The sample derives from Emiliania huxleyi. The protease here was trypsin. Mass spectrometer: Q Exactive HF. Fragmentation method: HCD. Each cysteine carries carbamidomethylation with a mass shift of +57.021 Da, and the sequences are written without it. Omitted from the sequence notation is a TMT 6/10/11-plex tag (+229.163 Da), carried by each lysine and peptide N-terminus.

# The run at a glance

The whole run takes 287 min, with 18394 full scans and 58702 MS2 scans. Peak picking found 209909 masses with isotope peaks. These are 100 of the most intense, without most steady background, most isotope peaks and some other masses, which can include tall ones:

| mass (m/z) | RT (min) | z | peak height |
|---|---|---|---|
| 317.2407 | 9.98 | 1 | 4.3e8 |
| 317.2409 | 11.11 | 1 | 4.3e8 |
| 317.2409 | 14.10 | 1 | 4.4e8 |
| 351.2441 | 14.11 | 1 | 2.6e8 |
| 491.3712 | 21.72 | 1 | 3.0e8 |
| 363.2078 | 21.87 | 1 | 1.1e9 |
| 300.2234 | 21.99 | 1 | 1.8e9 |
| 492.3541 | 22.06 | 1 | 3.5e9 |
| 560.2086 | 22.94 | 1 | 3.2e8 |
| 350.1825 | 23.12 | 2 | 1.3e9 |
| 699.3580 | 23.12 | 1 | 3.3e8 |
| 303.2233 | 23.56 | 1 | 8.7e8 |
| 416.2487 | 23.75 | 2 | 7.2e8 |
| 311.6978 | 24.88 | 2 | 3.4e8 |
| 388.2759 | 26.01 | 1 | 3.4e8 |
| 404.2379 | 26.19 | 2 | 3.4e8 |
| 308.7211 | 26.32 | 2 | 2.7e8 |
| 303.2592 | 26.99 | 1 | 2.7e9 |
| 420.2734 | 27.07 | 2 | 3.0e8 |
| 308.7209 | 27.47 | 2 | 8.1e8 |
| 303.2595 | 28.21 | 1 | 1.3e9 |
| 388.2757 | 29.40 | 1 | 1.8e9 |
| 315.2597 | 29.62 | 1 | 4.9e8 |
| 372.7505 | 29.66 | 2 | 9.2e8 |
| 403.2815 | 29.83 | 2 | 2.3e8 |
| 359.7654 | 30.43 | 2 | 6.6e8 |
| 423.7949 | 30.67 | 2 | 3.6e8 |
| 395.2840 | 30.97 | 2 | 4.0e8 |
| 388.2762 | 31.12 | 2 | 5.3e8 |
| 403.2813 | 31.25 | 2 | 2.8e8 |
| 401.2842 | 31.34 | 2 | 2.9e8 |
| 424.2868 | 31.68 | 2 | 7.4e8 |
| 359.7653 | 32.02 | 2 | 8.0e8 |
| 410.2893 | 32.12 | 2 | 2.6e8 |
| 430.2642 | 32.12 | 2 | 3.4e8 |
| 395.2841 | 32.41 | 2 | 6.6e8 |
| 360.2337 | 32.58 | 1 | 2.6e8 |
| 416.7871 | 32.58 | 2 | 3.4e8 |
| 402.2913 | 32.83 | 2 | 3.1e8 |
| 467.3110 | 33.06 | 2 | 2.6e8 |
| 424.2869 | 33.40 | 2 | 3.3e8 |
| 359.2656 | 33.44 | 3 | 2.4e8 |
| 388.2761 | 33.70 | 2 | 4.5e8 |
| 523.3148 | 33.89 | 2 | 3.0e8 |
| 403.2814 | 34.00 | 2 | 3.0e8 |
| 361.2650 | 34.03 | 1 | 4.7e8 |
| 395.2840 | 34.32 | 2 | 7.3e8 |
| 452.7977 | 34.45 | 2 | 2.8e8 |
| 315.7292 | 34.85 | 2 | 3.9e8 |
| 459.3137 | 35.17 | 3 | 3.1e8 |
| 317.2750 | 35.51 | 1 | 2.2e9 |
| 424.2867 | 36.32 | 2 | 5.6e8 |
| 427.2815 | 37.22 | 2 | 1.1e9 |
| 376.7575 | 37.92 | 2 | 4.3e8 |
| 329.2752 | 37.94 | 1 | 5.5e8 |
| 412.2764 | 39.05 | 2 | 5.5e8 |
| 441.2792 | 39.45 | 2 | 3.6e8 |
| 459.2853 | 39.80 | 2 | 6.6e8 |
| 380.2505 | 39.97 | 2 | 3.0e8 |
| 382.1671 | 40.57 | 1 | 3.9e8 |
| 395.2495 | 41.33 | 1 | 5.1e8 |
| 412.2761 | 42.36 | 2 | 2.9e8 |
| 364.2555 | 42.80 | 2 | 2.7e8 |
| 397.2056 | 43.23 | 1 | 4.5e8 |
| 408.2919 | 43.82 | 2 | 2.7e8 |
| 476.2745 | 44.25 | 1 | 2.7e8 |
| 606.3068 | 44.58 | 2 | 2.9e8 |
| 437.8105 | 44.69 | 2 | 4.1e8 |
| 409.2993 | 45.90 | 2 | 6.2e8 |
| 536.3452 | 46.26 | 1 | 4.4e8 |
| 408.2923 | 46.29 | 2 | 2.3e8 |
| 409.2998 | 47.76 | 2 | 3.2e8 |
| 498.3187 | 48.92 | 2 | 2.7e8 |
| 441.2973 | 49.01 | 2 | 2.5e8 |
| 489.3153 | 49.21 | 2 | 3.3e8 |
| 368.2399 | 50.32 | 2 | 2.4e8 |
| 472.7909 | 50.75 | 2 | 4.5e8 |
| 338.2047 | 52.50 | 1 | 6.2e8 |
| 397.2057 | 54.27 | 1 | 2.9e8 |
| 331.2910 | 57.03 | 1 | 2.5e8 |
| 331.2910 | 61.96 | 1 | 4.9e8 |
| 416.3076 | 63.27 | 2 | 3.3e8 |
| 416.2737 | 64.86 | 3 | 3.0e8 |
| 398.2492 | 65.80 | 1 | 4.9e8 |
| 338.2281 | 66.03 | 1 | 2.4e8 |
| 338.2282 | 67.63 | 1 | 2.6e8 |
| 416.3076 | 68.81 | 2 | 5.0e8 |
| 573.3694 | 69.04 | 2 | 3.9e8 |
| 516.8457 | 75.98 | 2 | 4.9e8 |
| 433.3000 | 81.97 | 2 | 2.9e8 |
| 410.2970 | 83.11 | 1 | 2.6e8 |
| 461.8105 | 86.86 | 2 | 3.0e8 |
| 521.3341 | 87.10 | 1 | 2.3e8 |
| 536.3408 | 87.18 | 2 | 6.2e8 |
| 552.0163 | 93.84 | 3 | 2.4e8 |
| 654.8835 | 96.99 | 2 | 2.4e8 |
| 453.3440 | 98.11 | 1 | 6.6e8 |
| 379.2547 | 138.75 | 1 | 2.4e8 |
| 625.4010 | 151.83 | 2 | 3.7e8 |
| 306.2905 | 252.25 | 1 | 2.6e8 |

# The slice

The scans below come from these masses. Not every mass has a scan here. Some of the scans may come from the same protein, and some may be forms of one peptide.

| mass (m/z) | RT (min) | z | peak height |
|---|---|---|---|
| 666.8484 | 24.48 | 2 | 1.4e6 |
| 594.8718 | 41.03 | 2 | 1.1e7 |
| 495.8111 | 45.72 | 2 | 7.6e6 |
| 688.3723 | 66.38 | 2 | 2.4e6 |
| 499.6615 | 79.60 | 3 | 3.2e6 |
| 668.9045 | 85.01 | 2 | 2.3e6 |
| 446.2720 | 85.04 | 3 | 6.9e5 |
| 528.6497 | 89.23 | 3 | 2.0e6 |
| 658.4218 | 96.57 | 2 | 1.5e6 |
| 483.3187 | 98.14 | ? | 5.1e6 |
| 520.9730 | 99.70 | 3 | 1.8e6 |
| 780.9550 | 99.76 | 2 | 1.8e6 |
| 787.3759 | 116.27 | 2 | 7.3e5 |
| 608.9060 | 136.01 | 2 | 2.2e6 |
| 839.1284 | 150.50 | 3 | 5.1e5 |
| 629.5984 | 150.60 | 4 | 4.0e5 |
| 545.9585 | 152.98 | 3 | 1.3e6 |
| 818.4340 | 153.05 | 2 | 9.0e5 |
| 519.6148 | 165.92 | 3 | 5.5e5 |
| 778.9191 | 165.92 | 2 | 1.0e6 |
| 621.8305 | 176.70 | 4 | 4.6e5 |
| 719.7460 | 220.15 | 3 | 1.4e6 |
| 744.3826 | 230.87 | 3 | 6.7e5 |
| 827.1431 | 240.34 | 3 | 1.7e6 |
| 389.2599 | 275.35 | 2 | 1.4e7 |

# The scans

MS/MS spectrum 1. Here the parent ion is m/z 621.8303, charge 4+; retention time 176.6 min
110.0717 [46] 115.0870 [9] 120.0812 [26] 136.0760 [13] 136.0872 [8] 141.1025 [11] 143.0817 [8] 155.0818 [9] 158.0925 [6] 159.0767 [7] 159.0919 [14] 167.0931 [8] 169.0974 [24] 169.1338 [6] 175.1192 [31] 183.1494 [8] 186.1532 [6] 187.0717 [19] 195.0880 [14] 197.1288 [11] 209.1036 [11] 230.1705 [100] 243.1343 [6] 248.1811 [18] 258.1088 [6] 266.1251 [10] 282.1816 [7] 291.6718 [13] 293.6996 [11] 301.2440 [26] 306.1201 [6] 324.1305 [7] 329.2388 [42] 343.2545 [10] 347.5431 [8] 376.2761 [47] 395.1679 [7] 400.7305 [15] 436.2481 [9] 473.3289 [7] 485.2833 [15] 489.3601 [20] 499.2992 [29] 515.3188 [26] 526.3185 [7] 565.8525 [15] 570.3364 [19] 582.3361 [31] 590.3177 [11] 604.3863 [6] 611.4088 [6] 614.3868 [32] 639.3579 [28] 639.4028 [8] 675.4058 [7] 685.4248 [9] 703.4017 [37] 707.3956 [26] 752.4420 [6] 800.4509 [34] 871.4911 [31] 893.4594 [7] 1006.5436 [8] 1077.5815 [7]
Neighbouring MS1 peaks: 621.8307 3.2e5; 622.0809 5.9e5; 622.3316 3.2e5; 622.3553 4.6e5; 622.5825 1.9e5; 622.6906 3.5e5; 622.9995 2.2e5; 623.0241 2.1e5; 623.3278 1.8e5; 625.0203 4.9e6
Annotated peaks: 110.0717 [immonium H] | 158.0925 [y1-NH3+] | 159.0919 [immonium W] | 175.1192 [y1+] | 230.1705 [cleaved tag] | 258.1088 [int(ADA)] | 266.1251 [int(GHA)] | 301.2440 [a1+] | 306.1201 [int(EGH-H2O)] | 324.1305 [int(EGH)] | 329.2388 [b1+] | 395.1679 [int(AEGH)] | 499.2992 [y5+] | 515.3188 [b2+] | 570.3364 [y6+] | 614.3868 [b3+] | 685.4248 [b4+] | 707.3956 [y7+] | 800.4509 [b5+] | 871.4911 [b6+] | 893.4594 [y9+] | 1006.5436 [y10+] | 1077.5815 [y11+]
Assignment: VWVADAAAAEGHALADHAGPLGR
Certainty: 99%
From: Glutamine amidotransferase domain-containing protein (EMIHUDRAFT_426730, R1F752)

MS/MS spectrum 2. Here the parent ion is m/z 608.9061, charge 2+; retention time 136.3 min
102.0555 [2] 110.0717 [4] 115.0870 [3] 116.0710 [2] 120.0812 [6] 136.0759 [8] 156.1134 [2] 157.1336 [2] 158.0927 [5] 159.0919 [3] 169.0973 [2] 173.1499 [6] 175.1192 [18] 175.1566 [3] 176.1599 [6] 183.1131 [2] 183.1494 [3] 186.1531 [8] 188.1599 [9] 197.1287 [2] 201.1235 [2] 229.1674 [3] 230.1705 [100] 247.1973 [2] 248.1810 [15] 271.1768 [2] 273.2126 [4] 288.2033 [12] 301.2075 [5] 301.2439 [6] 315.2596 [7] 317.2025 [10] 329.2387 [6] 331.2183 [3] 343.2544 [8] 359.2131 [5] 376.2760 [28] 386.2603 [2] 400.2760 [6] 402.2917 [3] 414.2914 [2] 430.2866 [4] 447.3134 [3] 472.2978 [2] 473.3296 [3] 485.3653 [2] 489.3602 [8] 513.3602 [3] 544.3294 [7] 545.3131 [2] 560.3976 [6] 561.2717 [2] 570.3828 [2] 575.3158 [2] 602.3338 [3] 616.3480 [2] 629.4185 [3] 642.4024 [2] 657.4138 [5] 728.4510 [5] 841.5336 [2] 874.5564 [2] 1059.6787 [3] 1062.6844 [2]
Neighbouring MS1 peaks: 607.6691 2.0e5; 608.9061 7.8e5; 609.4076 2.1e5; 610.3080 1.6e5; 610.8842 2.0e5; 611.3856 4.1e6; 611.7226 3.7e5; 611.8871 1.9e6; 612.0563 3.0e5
Annotated peaks: 230.1705 [cleaved tag] | 317.2025 [b1+] | 376.2760 [y1+] | 402.2917 [a2+] | 430.2866 [b2+] | 489.3602 [y2+] | 544.3294 [b3+] | 560.3976 [y3+] | 629.4185 [a4+] | 657.4138 [b4+] | 728.4510 [b5+] | 841.5336 [b6+]
Assignment: SINLALK
Certainty: 85%
From: Uncharacterized protein (EHUX00137_LOCUS17921, A0A7S3SCD9)

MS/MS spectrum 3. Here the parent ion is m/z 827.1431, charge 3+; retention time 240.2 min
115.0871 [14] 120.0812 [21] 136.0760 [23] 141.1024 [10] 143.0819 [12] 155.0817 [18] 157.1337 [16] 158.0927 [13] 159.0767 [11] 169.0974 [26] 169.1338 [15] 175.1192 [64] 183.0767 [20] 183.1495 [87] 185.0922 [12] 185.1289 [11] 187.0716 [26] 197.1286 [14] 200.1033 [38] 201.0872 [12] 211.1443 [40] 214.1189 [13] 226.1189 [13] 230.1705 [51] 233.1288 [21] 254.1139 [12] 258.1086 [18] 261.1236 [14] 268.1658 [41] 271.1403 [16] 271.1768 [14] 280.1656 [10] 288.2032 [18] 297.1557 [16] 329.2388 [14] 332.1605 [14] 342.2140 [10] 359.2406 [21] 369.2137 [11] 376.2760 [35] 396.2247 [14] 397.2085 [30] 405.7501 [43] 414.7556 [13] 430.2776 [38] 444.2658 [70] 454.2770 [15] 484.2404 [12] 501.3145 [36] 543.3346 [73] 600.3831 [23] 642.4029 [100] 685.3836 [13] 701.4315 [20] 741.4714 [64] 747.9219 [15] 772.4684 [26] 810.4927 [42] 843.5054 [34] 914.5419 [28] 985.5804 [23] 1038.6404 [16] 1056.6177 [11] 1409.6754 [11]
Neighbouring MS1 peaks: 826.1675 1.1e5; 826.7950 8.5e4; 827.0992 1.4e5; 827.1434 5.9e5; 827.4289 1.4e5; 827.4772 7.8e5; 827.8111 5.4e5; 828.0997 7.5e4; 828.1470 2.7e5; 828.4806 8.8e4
Annotated peaks: 115.0871 [int(AA-CO)] | 143.0819 [int(AA)] | 157.1337 [int(AL-CO)] | 158.0927 [y1-NH3+] | 159.0767 [int(GE-CO)] | 175.1192 [y1+] | 183.0767 [int(EA-H2O)] | 183.1495 [int(PI-CO)] | 185.0922 [int(SP)] | 185.1289 [int(AL)] | 187.0716 [int(GE)] | 200.1033 [int(AQ)] | 201.0872 [int(EA)] | 211.1443 [int(PI)] | 214.1189 [int(AAA)] | 230.1705 [cleaved tag] | 258.1086 [int(GEA)] | 268.1658 [int(PIG)] | 271.1403 [int(AQA)] | 271.1768 [y2-NH3+] | 288.2032 [y2+] | 329.2388 [b1+] | 342.2140 [y3-NH3+] | 359.2406 [y3+] | 397.2085 [int(PIGE)] | 430.2776 [y4+] | 444.2658 [b2+] | 501.3145 [y5+] | 543.3346 [b3+] | 600.3831 [y6+] | 642.4029 [b4+] | 701.4315 [y7+] | 741.4714 [b5+] | 772.4684 [y8+] | 810.4927 [b6-H2O+] | 843.5054 [y9+] | 914.5419 [y10+] | 985.5804 [y11+] | 1038.6404 [b8+] | 1056.6177 [y12+]
Assignment: VDVVVSPIGEAQAAAAATVAAALR
Certainty: 99%
From: histidine--tRNA ligase (EHUX00137_LOCUS12384, A0A7S3S1S5)

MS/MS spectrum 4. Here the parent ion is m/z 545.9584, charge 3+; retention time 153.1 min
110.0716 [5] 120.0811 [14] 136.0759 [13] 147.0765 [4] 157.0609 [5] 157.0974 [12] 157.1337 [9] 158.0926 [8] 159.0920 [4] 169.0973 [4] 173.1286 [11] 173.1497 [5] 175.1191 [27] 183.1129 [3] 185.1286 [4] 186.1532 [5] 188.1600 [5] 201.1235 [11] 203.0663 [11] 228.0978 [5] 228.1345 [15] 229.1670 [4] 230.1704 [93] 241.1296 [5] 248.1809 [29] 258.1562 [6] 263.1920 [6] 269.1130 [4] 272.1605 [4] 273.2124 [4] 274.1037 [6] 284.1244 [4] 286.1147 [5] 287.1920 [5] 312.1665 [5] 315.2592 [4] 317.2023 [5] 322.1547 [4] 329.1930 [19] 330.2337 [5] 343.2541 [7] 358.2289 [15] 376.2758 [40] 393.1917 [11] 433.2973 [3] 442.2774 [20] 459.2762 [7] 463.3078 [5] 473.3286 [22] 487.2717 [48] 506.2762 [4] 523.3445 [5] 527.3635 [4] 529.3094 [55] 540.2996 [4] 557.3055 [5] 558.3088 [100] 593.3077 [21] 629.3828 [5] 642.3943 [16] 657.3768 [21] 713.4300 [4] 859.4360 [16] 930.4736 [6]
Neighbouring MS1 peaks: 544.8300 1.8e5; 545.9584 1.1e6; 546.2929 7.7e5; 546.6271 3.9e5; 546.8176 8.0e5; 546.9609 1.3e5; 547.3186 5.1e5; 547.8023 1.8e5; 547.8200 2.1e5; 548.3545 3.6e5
Annotated peaks: 158.0926 [y1-NH3+] | 175.1191 [y1+] | 230.1704 [cleaved tag] | 258.1562 [y2-CH4SO+] | 272.1605 [int(AIS)] | 274.1037 [int(SDA)] | 287.1920 [b1+] | 322.1547 [y2+] | 329.1930 [y3-CH4SO+] | 330.2337 [a2+] | 358.2289 [b2+] | 393.1917 [y3+] | 442.2774 [y4-CH4SO+] | 459.2762 [a3+] | 487.2717 [b3+] | 506.2762 [y4+] | 529.3094 [y5-CH4SO+] | 540.2996 [b4-H2O+] | 558.3088 [b4+] | 593.3077 [y5+] | 629.3828 [a5+] | 642.3943 [y6-CH4SO+] | 657.3768 [b5+] | 713.4300 [y7-CH4SO+] | 859.4360 [b7+] | 930.4736 [b8+]
Assignment: GAEAVSDAISLAM(+15.99)R
Certainty: 99%
From: Nucleoid-associated protein (EHUX00137_LOCUS27982, A0A7S3SW15)

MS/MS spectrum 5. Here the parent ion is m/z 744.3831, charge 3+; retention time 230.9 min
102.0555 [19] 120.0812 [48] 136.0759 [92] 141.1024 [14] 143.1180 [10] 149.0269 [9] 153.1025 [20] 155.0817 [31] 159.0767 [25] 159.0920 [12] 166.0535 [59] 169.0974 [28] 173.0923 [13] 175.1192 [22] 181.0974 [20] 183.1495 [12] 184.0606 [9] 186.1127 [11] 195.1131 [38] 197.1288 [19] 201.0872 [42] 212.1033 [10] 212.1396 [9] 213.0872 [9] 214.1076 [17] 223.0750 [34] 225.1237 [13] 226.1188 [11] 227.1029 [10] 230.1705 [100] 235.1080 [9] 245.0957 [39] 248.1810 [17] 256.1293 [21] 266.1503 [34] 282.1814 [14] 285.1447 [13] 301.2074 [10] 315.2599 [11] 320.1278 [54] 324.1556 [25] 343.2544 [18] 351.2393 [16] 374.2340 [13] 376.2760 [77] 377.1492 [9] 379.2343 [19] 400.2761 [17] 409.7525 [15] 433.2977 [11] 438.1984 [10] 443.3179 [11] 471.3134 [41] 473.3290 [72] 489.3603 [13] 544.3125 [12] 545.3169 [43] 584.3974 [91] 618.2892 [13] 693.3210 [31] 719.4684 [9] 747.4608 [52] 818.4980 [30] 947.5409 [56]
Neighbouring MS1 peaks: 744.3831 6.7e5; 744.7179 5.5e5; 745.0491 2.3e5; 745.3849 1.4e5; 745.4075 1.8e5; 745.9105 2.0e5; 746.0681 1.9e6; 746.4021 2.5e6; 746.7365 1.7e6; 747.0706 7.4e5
Annotated peaks: 102.0555 [immonium E] | 136.0759 [immonium Y] | 159.0767 [y2-CH4SO+] | 166.0535 [y1+] | 212.1033 [int(GGP)] | 223.0750 [y2+] | 230.1705 [cleaved tag] | 256.1293 [y3-CH4SO+] | 315.2599 [a1+] | 320.1278 [y3+] | 324.1556 [int(PPE)] | 343.2544 [b1+] | 377.1492 [y4+] | 400.2761 [b2+] | 438.1984 [int(PPEGG)] | 443.3179 [a3+] | 471.3134 [b3+] | 584.3974 [b4+] | 693.3210 [y8-CH4SO+] | 719.4684 [a5+] | 747.4608 [b5+] | 818.4980 [b6+] | 947.5409 [b7+]
Assignment: LGALYAEIGLPM(+15.99)PPEGGPGM(+15.99)
Certainty: 99%
From: Nucleoid-associated protein (EHUX00137_LOCUS27982, A0A7S3SW15)

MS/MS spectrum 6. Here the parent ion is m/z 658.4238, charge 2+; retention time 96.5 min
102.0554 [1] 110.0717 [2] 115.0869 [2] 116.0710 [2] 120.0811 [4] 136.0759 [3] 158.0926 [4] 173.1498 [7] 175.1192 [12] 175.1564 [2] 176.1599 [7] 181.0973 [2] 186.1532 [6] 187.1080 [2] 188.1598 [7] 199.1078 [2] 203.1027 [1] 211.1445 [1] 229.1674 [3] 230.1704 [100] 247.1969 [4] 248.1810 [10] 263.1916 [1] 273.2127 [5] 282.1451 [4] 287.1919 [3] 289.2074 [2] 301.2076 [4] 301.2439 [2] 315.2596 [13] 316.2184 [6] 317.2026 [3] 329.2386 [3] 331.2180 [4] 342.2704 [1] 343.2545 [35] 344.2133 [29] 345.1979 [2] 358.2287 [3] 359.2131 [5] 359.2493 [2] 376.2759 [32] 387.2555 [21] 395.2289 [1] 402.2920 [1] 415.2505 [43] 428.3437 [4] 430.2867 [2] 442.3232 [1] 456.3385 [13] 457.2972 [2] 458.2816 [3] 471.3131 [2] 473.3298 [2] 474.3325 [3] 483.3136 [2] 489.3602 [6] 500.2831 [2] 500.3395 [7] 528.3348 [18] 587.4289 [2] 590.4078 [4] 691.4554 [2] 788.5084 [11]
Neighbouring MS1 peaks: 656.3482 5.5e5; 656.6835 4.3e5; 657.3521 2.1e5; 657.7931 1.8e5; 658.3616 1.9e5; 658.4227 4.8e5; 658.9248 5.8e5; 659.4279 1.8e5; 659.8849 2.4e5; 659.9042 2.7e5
Annotated peaks: 230.1704 [cleaved tag] | 316.2184 [a1+] | 344.2133 [b1+] | 359.2493 [y1-NH3+] | 376.2759 [y1+] | 387.2555 [a2+] | 415.2505 [b2+] | 489.3602 [y2+] | 500.3395 [a3+] | 528.3348 [b3+] | 590.4078 [y3+] | 691.4554 [y4+] | 788.5084 [y5+]
Assignment: NALPTTIK
Certainty: 95%
From: histidine--tRNA ligase (EHUX00137_LOCUS12384, A0A7S3S1S5)

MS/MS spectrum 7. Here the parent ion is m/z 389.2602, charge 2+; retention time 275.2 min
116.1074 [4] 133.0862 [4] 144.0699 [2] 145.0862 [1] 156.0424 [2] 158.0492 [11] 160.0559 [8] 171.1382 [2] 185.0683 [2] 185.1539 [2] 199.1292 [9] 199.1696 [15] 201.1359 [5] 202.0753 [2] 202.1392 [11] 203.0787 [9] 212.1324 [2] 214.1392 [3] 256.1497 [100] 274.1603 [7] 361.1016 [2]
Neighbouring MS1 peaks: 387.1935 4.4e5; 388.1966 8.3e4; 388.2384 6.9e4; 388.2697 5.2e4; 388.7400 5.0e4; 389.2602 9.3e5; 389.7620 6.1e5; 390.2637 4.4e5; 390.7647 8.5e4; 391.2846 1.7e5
Annotated peaks: nothing assigned
Assignment: unassigned

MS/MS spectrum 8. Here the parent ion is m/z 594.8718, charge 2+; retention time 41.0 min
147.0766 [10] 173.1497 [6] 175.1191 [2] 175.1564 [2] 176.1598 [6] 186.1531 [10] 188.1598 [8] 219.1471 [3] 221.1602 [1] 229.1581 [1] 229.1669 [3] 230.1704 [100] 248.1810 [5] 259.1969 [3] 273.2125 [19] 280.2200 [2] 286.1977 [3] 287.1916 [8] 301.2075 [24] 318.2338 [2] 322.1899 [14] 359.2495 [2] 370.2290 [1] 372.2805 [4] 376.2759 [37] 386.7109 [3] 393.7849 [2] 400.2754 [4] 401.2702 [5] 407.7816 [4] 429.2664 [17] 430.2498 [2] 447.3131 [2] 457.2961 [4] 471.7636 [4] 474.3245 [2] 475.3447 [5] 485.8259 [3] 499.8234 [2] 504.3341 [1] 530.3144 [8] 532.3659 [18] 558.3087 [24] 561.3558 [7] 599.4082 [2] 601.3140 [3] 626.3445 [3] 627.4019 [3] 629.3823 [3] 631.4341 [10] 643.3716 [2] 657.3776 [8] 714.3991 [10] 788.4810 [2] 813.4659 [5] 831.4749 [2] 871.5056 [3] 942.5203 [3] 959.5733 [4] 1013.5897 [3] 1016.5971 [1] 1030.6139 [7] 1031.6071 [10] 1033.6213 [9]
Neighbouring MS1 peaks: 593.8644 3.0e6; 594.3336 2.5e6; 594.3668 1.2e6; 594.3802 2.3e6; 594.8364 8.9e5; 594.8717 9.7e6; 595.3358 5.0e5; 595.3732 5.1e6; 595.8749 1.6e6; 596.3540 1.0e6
Annotated peaks: 230.1704 [cleaved tag] | 273.2125 [a1+] | 301.2075 [b1+] | 359.2495 [y1-NH3+] | 376.2759 [y1+] | 401.2702 [a2+] | 429.2664 [b2+] | 475.3447 [y2+] | 530.3144 [a3+] | 532.3659 [y3+] | 558.3087 [b3+] | 629.3823 [a4+] | 631.4341 [y4+] | 657.3776 [b4+] | 714.3991 [b5+] | 813.4659 [b6+] | 871.5056 [y6-NH3+]
Assignment: AQEVGVK
Certainty: 99%
From: Nucleoid-associated protein (EHUX00137_LOCUS27982, A0A7S3SW15)
Likely co-fragmented peptide: AVGGIGAGK (2+), giving 400.2754 [b2+] | 457.2961 [b3+] | 504.3341 [y3+] | 561.3558 [y4+] | 627.4019 [b5+] | 788.4810 [y7+]

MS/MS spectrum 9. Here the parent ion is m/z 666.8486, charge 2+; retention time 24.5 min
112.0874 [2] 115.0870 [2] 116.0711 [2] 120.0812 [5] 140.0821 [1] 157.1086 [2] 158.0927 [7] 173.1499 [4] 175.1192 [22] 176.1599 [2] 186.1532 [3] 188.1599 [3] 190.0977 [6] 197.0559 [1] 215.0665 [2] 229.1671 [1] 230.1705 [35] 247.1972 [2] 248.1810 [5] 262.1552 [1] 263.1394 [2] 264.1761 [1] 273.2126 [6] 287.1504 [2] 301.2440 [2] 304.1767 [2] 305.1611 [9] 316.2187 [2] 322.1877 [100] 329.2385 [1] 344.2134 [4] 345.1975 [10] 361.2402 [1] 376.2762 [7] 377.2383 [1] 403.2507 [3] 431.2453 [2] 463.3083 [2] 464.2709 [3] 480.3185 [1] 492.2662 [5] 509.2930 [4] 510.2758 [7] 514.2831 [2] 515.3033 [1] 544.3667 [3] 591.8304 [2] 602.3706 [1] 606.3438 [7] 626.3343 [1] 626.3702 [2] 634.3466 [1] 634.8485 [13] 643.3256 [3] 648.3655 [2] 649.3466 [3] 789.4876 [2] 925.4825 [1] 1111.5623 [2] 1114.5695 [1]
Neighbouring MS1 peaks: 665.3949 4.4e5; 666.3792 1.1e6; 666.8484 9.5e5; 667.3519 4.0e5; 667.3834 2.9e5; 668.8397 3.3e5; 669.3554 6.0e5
Annotated peaks: 230.1705 [cleaved tag] | 316.2187 [a1+] | 344.2134 [b1+] | 376.2762 [y1+] | 403.2507 [a2+] | 431.2453 [b2+] | 463.3083 [y2+] | 514.2831 [b3-CH4SO+] | 626.3702 [y3+] | 634.8485 [prec-CH4SO++] | 643.3256 [b4-CH4SO+] | 925.4825 [y6-CH4SO+]
Assignment: NSM(+15.99)EYSK
Certainty: 55%
From: Nucleoid-associated protein (EHUX00137_LOCUS27982, A0A7S3SW15), if the peptide is right

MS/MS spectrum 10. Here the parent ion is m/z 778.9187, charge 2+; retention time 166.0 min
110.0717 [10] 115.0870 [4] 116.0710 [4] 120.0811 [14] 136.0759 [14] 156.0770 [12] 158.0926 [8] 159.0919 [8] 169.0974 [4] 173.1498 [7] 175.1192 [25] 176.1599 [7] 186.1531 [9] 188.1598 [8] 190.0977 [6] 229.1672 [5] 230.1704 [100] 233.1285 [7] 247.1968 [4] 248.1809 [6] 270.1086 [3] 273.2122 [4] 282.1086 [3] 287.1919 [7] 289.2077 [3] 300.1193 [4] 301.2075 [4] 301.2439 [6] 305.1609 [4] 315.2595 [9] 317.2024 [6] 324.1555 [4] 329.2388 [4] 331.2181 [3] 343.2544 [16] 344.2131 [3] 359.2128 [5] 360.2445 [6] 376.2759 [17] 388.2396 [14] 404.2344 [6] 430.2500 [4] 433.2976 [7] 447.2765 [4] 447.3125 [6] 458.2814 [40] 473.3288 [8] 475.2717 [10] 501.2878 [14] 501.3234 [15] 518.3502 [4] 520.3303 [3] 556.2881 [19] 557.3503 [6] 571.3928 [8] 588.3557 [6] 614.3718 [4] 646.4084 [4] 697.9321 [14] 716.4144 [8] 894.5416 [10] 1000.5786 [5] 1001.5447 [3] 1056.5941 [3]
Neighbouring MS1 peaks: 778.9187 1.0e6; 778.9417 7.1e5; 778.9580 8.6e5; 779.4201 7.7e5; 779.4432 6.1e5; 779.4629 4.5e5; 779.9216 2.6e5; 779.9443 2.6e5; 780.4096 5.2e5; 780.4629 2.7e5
Annotated peaks: 120.0811 [immonium F] | 136.0759 [immonium Y] | 158.0926 [y1-NH3+] | 175.1192 [y1+] | 230.1704 [cleaved tag] | 289.2077 [a1+] | 305.1609 [y2-NH3+] | 317.2024 [b1+] | 404.2344 [b2+] | 447.2765 [a3+] | 475.2717 [b3+] | 556.2881 [y4+] | 588.3557 [b4+] | 716.4144 [b5+] | 1001.5447 [b8+]
Assignment: SSALQVADAYFR
Certainty: 85%
From: Glutamine amidotransferase domain-containing protein (EMIHUDRAFT_426730, R1F752)
Likely co-fragmented peptide: LDVPAWGAAAK (2+), giving 376.2759 [y1+] | 447.3125 [y2+] | 458.2814 [b2+] | 518.3502 [y3+] | 557.3503 [b3+] | 646.4084 [y5+] | 1000.5786 [y8+]

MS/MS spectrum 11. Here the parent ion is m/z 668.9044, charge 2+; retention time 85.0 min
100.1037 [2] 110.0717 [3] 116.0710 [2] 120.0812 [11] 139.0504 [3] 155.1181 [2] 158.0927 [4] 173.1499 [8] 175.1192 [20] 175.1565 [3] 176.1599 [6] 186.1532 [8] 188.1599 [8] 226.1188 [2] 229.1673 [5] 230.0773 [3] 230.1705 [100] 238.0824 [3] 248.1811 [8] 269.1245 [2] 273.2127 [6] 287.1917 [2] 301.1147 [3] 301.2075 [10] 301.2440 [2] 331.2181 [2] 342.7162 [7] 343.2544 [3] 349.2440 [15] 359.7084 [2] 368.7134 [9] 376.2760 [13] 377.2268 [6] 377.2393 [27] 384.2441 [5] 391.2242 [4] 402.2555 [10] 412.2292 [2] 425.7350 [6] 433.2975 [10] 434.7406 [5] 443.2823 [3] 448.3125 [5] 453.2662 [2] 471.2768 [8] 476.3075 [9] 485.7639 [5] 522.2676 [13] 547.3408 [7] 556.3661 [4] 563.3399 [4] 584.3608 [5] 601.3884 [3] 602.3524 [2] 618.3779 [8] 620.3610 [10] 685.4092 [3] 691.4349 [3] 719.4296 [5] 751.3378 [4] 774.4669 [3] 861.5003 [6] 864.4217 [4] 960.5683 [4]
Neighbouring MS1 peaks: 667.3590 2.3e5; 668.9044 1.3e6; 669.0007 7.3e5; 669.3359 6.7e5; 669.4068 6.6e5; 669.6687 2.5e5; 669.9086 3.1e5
Annotated peaks: 120.0812 [immonium F] | 230.1705 [cleaved tag] | 349.2440 [a1+] | 376.2760 [y1+] | 377.2393 [b1+] | 433.2975 [y2+] | 448.3125 [a2+] | 476.3075 [b2+] | 547.3408 [y3+] | 563.3399 [b3+] | 602.3524 [b4-H2O+] | 618.3779 [y4+] | 620.3610 [b4+] | 691.4349 [a5+] | 719.4296 [b5+] | 774.4669 [y6+] | 861.5003 [y7+] | 960.5683 [y8+]
Assignment: FVSGVANGK
Certainty: 99%
From: Glutamine amidotransferase domain-containing protein (EMIHUDRAFT_426730, R1F752)

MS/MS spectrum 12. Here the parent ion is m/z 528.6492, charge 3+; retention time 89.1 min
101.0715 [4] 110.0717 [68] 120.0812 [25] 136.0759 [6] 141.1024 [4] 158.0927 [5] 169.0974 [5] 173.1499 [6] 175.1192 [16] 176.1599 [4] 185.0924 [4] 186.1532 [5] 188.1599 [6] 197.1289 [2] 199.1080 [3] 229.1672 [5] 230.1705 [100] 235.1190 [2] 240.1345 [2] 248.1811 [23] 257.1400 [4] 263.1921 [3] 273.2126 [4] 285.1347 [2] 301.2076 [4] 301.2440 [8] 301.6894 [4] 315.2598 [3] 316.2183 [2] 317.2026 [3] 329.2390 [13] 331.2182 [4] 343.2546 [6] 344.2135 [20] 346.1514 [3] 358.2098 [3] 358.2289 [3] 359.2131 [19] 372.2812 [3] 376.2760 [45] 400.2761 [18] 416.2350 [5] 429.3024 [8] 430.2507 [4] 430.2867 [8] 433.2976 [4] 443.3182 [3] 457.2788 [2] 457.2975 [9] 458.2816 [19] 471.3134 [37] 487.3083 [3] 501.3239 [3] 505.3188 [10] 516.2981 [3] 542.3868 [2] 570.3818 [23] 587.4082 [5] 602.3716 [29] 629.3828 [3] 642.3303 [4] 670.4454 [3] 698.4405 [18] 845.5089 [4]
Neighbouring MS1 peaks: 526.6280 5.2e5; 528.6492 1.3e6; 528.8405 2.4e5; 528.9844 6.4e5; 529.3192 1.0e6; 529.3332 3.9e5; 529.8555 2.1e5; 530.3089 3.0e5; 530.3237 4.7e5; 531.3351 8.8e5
Annotated peaks: 101.0715 [immonium Q] | 110.0717 [immonium H] | 120.0812 [immonium F] | 230.1705 [cleaved tag] | 235.1190 [int(HP)] | 257.1400 [int(FH-CO)] | 285.1347 [int(FH)] | 301.2440 [a1+] | 301.6894 [y3++] | 329.2390 [b1+] | 372.2812 [a2+] | 376.2760 [y1+] | 400.2761 [b2+] | 443.3182 [a3+] | 471.3134 [b3+] | 487.3083 [y2-H2O+] | 505.3188 [y2+] | 542.3868 [a4+] | 570.3818 [b4+] | 602.3716 [y3+] | 670.4454 [a5+] | 698.4405 [b5+] | 845.5089 [b6+]
Assignment: VAAVQFHPEK
Certainty: 99%
From: Glutamine amidotransferase domain-containing protein (EMIHUDRAFT_426730, R1F752)

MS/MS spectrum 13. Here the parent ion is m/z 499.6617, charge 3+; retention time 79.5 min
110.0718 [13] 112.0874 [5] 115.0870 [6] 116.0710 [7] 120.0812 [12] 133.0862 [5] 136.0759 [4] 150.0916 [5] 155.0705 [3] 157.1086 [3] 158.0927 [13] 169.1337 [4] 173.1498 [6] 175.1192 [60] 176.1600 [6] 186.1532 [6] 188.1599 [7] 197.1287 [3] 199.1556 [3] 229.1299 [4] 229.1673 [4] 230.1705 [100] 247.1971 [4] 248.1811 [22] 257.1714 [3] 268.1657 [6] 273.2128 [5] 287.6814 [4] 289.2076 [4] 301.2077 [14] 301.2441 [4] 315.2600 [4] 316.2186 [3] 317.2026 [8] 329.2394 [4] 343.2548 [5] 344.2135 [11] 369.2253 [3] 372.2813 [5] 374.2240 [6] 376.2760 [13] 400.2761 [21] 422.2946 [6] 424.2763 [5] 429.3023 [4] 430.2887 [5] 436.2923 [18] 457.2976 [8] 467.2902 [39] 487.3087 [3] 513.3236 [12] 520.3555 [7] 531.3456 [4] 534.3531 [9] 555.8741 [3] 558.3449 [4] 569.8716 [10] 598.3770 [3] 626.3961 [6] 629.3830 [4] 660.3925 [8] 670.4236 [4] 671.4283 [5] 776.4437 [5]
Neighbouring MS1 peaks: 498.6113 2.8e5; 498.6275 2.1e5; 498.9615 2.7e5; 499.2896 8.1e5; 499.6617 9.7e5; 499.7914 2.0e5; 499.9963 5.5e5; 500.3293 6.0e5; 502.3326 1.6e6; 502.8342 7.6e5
Annotated peaks: 112.0874 [immonium R-NH3] | 157.1086 [y1-H2O+] | 158.0927 [y1-NH3+] | 175.1192 [y1+] | 229.1299 [y2-NH3+] | 230.1705 [cleaved tag] | 268.1657 [int(PVA)] | 316.2186 [a1+] | 344.2135 [b1+] | 429.3023 [a2+] | 436.2923 [b4++] | 457.2976 [b2+] | 534.3531 [b6++] | 569.8716 [b7++] | 626.3961 [y6+]
Assignment: NLGKPVALAR
Certainty: 80%
From: Glutamine amidotransferase domain-containing protein (EMIHUDRAFT_426730, R1F752), if the peptide is right

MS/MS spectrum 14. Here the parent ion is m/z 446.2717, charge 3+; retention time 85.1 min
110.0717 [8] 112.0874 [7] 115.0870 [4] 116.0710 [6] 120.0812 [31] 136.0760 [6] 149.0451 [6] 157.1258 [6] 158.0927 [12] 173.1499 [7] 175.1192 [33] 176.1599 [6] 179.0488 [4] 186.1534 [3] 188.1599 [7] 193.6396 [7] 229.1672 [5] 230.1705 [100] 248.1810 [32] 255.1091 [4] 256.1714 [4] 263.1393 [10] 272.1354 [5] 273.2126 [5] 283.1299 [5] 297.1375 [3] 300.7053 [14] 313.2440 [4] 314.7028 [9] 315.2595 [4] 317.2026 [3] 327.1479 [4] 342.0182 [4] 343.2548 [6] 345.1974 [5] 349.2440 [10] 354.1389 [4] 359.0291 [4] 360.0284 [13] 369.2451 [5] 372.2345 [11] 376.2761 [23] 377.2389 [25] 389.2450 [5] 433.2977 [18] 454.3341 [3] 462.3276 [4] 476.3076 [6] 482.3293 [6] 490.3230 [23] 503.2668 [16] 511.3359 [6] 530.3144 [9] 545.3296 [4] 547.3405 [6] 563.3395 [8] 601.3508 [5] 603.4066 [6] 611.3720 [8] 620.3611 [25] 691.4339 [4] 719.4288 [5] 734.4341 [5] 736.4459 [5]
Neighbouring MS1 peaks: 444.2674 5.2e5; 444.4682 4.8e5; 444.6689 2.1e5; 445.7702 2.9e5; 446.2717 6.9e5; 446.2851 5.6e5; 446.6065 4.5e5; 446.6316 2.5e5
Same neutral mass as scan 11, at another charge and at about the same time. Shared peaks include that scan's b1+, b2+, b3+, b4+, b5+, y1+, y2+ and y3+.
Annotated peaks: 120.0812 [immonium F] | 230.1705 [cleaved tag] | 349.2440 [a1+] | 376.2761 [y1+] | 377.2389 [b1+] | 433.2977 [y2+] | 476.3076 [b2+] | 530.3144 [y3-NH3+] | 545.3296 [b3-H2O+] | 547.3405 [y3+] | 563.3395 [b3+] | 601.3508 [y4-NH3+] | 620.3611 [b4+] | 691.4339 [a5+] | 719.4288 [b5+]
Assignment: FVSGVANGK
Certainty: 99%
From: Glutamine amidotransferase domain-containing protein (EMIHUDRAFT_426730, R1F752)

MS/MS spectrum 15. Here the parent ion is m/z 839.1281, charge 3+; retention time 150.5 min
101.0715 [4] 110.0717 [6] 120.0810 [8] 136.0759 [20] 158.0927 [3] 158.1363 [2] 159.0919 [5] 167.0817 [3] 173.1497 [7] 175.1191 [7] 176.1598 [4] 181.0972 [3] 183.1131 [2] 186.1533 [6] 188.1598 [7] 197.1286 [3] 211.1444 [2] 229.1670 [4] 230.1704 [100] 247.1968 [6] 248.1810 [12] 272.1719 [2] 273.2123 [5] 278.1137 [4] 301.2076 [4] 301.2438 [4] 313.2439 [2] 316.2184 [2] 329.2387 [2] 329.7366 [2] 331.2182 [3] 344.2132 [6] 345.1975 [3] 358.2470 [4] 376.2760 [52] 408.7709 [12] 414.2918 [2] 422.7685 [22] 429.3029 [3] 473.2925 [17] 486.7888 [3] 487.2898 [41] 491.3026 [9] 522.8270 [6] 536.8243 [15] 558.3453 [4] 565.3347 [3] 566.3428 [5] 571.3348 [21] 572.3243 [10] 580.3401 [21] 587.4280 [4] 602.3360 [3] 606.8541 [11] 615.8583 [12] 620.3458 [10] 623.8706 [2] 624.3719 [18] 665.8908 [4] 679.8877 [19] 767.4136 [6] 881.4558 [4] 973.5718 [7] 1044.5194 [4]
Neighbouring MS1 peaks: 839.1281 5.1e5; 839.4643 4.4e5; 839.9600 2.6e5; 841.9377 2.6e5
Annotated peaks: 101.0715 [immonium Q] | 120.0810 [immonium F] | 136.0759 [immonium Y] | 230.1704 [cleaved tag] | 278.1137 [int(YN)] | 329.7366 [b2++] | 358.2470 [b3++] | 376.2760 [y1+] | 422.7685 [b4++] | 473.2925 [y2-H2O+] | 487.2898 [b5++] | 491.3026 [y2+] | 536.8243 [b6++] | 571.3348 [b7-H2O++] | 580.3401 [b7++] | 587.4280 [b1+] | 602.3360 [y3-H2O+] | 606.8541 [b8-H2O++] | 615.8583 [b8++] | 620.3458 [y3+] | 679.8877 [b9++] | 767.4136 [y4+] | 881.4558 [y5+] | 973.5718 [b5+] | 1044.5194 [y6+]
Assignment: KAGEEVSAQLYNFEDK
Certainty: 99%
From: histidine--tRNA ligase (EHUX00137_LOCUS12384, A0A7S3S1S5)

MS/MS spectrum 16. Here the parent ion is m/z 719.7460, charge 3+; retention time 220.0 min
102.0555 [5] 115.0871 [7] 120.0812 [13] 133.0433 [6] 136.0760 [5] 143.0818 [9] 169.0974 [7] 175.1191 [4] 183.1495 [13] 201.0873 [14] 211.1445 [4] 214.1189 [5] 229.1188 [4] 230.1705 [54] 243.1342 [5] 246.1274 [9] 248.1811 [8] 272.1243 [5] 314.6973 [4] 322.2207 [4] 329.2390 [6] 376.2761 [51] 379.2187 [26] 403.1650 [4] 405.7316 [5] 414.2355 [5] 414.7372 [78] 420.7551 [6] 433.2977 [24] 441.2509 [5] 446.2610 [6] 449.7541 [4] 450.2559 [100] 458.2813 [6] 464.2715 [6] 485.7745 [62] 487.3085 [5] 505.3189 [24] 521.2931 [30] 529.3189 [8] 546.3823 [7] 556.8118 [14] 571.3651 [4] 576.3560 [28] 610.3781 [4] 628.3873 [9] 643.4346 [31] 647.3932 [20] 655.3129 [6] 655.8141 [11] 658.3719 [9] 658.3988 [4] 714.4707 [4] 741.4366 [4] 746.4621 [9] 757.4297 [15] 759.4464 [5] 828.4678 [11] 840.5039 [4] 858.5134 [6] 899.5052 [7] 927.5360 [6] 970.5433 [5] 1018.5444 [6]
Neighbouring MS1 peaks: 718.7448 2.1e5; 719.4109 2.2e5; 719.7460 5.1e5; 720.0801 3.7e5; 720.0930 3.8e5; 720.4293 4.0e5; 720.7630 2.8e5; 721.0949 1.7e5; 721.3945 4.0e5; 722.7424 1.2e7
Annotated peaks: 102.0555 [immonium E] | 175.1191 [y1+] | 230.1705 [cleaved tag] | 329.2390 [b1+] | 658.3719 [b5+]
Assignment: VSGNALGAEAAALAPLLGSSR selected as M+3
Certainty: 65%
Also possible: DLLAYYQSRVAAAEK selected as M+1 20%
The fragments do not clearly separate these candidates.
From: Uncharacterized protein (EHUX00137_LOCUS17921, A0A7S3SCD9), if the peptide is right

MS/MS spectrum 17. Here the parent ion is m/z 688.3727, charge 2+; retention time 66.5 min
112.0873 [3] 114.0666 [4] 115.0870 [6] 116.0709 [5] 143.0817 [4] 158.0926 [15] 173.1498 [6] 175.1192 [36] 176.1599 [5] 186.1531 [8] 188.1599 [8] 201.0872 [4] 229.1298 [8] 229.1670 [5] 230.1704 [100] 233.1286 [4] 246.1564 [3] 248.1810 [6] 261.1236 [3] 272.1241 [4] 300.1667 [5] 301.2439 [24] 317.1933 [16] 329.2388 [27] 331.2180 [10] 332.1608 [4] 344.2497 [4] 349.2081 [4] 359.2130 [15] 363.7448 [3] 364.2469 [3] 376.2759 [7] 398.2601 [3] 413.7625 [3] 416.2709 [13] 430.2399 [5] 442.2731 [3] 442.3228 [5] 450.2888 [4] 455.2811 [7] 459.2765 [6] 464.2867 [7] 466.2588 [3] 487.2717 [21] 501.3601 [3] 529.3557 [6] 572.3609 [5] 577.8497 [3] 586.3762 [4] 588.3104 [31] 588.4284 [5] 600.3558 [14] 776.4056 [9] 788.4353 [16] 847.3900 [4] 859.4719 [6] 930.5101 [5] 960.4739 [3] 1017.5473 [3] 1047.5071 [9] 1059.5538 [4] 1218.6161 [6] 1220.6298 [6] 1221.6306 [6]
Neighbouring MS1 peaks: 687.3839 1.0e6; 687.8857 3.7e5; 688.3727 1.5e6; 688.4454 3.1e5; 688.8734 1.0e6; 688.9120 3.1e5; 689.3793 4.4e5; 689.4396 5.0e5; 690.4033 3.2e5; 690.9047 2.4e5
Annotated peaks: 112.0873 [immonium R-NH3] | 115.0870 [int(AA-CO)] | 143.0817 [int(AA)] | 158.0926 [y1-NH3+] | 175.1192 [y1+] | 201.0872 [int(AE)] | 229.1298 [y2-NH3+] | 230.1704 [cleaved tag] | 246.1564 [y2+] | 272.1241 [int(AAE)] | 300.1667 [y3-NH3+] | 301.2439 [a1+] | 317.1933 [y3+] | 329.2388 [b1+] | 398.2601 [b2-H2O+] | 416.2709 [b2+] | 501.3601 [a3+] | 529.3557 [b3+] | 586.3762 [b4+] | 588.3104 [y6+] | 788.4353 [b6+] | 847.3900 [y9+] | 859.4719 [b7+] | 930.5101 [b8+] | 960.4739 [y10+] | 1047.5071 [y11+] | 1059.5538 [b9+]
Assignment: VSLGSDAAEAAR
Certainty: 99%
From: Glutamine amidotransferase domain-containing protein (EMIHUDRAFT_426730, R1F752)

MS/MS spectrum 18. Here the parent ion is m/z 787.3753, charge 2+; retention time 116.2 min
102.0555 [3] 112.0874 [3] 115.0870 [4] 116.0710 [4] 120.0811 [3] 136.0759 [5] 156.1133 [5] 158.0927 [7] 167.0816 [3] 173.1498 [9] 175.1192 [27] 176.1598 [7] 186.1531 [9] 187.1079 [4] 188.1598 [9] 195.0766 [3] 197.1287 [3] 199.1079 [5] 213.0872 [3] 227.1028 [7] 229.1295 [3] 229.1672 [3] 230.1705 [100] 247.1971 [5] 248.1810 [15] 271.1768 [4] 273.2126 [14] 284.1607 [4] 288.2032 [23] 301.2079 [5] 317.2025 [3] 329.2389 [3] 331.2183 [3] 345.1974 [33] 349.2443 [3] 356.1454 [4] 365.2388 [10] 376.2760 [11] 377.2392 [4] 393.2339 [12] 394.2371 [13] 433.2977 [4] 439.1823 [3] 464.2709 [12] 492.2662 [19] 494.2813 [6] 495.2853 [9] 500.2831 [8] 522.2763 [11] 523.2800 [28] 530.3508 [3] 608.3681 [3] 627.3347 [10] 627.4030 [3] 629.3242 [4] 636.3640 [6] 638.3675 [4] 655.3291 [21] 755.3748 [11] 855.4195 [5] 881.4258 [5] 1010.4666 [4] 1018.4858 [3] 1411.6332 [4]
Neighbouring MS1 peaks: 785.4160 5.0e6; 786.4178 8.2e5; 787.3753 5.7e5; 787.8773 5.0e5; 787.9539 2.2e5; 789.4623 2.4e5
Annotated peaks: 102.0555 [immonium E] | 112.0874 [immonium R-NH3] | 120.0811 [immonium F] | 136.0759 [immonium Y] | 158.0927 [y1-NH3+] | 175.1192 [y1+] | 230.1705 [cleaved tag] | 271.1768 [y2-NH3+] | 288.2032 [y2+] | 317.2025 [a1+] | 345.1974 [b1+] | 356.1454 [int(PEE)] | 464.2709 [a2+] | 492.2662 [b2+] | 500.2831 [y4-CH4SO+] | 627.3347 [a3+] | 629.3242 [y5-CH4SO+] | 655.3291 [b3+] | 755.3748 [prec-CH4SO++] | 855.4195 [y7-CH4SO+] | 881.4258 [b5+] | 1010.4666 [b6+] | 1018.4858 [y8-CH4SO+]
Assignment: DFYPEEM(+15.99)ELR
Certainty: 90%
From: histidine--tRNA ligase (EHUX00137_LOCUS12384, A0A7S3S1S5)

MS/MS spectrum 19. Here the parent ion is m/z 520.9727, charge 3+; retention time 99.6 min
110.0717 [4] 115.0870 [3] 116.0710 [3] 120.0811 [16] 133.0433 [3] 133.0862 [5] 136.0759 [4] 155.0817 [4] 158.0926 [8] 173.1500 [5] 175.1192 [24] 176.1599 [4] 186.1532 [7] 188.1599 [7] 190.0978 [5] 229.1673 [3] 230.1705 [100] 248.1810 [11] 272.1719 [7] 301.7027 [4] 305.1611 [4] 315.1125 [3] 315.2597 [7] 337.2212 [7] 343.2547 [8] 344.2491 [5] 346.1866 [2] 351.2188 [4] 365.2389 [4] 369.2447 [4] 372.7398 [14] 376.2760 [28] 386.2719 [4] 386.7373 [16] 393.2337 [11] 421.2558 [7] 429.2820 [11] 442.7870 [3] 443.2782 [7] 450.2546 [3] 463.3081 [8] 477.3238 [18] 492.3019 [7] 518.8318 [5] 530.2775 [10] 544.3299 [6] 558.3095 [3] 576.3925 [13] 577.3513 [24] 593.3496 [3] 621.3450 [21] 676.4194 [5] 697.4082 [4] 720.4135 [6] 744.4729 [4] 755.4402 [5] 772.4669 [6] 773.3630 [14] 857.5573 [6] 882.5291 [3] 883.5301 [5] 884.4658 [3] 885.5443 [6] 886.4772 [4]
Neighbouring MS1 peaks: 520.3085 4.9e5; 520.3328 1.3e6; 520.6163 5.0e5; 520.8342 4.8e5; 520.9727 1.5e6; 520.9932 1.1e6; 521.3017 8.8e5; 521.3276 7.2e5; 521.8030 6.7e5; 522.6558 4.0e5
Annotated peaks: 230.1705 [cleaved tag] | 376.2760 [y1+] | 477.3238 [y2+] | 530.2775 [b3+] | 576.3925 [y3+] | 773.3630 [b6+]
Assignment: ANDAGDLVVTK
Certainty: 99%
From: Glutamine amidotransferase domain-containing protein (EMIHUDRAFT_426730, R1F752)

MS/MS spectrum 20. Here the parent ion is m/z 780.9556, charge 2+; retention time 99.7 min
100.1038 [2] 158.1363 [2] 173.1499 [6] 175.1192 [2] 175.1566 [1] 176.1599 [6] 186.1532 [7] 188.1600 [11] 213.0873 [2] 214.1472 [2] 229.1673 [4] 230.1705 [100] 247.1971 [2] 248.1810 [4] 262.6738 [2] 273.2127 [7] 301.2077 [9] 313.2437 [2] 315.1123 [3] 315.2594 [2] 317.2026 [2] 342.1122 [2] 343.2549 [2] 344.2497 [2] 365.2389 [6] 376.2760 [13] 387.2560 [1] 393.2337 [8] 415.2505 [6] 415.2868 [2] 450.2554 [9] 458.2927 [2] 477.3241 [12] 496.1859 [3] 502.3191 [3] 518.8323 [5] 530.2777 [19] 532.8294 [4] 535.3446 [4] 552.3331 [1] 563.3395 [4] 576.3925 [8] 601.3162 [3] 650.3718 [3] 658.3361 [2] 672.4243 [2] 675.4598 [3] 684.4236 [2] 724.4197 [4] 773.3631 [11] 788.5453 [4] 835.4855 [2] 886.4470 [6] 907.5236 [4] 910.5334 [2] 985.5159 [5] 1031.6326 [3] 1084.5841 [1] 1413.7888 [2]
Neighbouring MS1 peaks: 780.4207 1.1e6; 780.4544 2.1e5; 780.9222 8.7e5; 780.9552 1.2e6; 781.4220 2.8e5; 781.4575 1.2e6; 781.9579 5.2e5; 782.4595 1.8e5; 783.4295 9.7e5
The same neutral mass as scan 19, in a different charge state and at about the same time. The peaks in common include that scan's b3+, b6+, y1+, y2+ and y3+.
Annotated peaks: 230.1705 [cleaved tag] | 273.2127 [a1+] | 301.2077 [b1+] | 376.2760 [y1+] | 387.2560 [a2+] | 415.2505 [b2+] | 477.3241 [y2+] | 530.2777 [b3+] | 576.3925 [y3+] | 601.3162 [b4+] | 658.3361 [b5+] | 675.4598 [y4+] | 773.3631 [b6+] | 788.5453 [y5+] | 886.4470 [b7+] | 985.5159 [b8+] | 1031.6326 [y8+] | 1084.5841 [b9+]
Assignment: ANDAGDLVVTK
Certainty: 99%
From: Glutamine amidotransferase domain-containing protein (EMIHUDRAFT_426730, R1F752)

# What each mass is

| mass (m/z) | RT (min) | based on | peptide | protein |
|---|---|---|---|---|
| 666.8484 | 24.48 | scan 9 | NSM(+15.99)EYSK (uncertain) | Nucleoid-associated protein (A0A7S3SW15), if the peptide is right |
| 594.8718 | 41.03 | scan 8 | AQEVGVK | Nucleoid-associated protein (A0A7S3SW15) |
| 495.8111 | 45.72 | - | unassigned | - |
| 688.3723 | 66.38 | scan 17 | VSLGSDAAEAAR | Glutamine amidotransferase domain-containing protein (R1F752) |
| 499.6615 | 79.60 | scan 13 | NLGKPVALAR (uncertain) | Glutamine amidotransferase domain-containing protein (R1F752), if the peptide is right |
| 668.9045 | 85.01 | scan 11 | FVSGVANGK | Glutamine amidotransferase domain-containing protein (R1F752) |
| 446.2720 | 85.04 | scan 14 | FVSGVANGK | Glutamine amidotransferase domain-containing protein (R1F752) |
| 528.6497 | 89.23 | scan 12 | VAAVQFHPEK | Glutamine amidotransferase domain-containing protein (R1F752) |
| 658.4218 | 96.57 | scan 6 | NALPTTIK | histidine--tRNA ligase (A0A7S3S1S5) |
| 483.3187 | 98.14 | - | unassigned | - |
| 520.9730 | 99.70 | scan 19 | ANDAGDLVVTK | Glutamine amidotransferase domain-containing protein (R1F752) |
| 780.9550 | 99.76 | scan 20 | ANDAGDLVVTK | Glutamine amidotransferase domain-containing protein (R1F752) |
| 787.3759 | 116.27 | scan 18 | DFYPEEM(+15.99)ELR | histidine--tRNA ligase (A0A7S3S1S5) |
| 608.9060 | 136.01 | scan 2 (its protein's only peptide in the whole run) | SINLALK | Uncharacterized protein (A0A7S3SCD9) (rests on one peptide) |
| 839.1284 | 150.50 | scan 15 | KAGEEVSAQLYNFEDK | histidine--tRNA ligase (A0A7S3S1S5) |
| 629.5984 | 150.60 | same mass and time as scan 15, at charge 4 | KAGEEVSAQLYNFEDK | histidine--tRNA ligase (A0A7S3S1S5) |
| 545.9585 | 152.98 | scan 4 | GAEAVSDAISLAM(+15.99)R | Nucleoid-associated protein (A0A7S3SW15) |
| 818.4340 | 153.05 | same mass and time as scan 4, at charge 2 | GAEAVSDAISLAM(+15.99)R | Nucleoid-associated protein (A0A7S3SW15) |
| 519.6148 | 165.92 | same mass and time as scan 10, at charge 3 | SSALQVADAYFR | Glutamine amidotransferase domain-containing protein (R1F752) |
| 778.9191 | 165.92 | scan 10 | SSALQVADAYFR | Glutamine amidotransferase domain-containing protein (R1F752) |
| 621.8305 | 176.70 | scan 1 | VWVADAAAAEGHALADHAGPLGR | Glutamine amidotransferase domain-containing protein (R1F752) |
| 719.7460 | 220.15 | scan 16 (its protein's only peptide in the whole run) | VSGNALGAEAAALAPLLGSSR selected as M+3 (uncertain) | Uncharacterized protein (A0A7S3SCD9), if the peptide is right (rests on one peptide) |
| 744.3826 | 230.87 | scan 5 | LGALYAEIGLPM(+15.99)PPEGGPGM(+15.99) | Nucleoid-associated protein (A0A7S3SW15) |
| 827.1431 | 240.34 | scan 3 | VDVVVSPIGEAQAAAAATVAAALR | histidine--tRNA ligase (A0A7S3S1S5) |
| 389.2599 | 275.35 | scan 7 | unassigned | - |

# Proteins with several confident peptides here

- Scans 1, 10, 11, 12, 14, 17, 19 and 20: 6 peptides of Glutamine amidotransferase domain-containing protein (EMIHUDRAFT_426730, R1F752). These scans cover residues 173-191, 251-261, 372-383, 389-400 and 436-458 of its 598 residues. Scan 13 may belong here too.
- Scans 3, 6, 15 and 18: 4 peptides of histidine--tRNA ligase (EHUX00137_LOCUS12384, A0A7S3S1S5). These scans cover residues 87-96, 129-144, 168-175 and 413-436 of its 509 residues.
- Scans 4, 5 and 8: 3 peptides of Nucleoid-associated protein (EHUX00137_LOCUS27982, A0A7S3SW15). These scans cover residues 80-86, 131-144 and 158-177 of its 177 residues. Scan 9 may belong here too.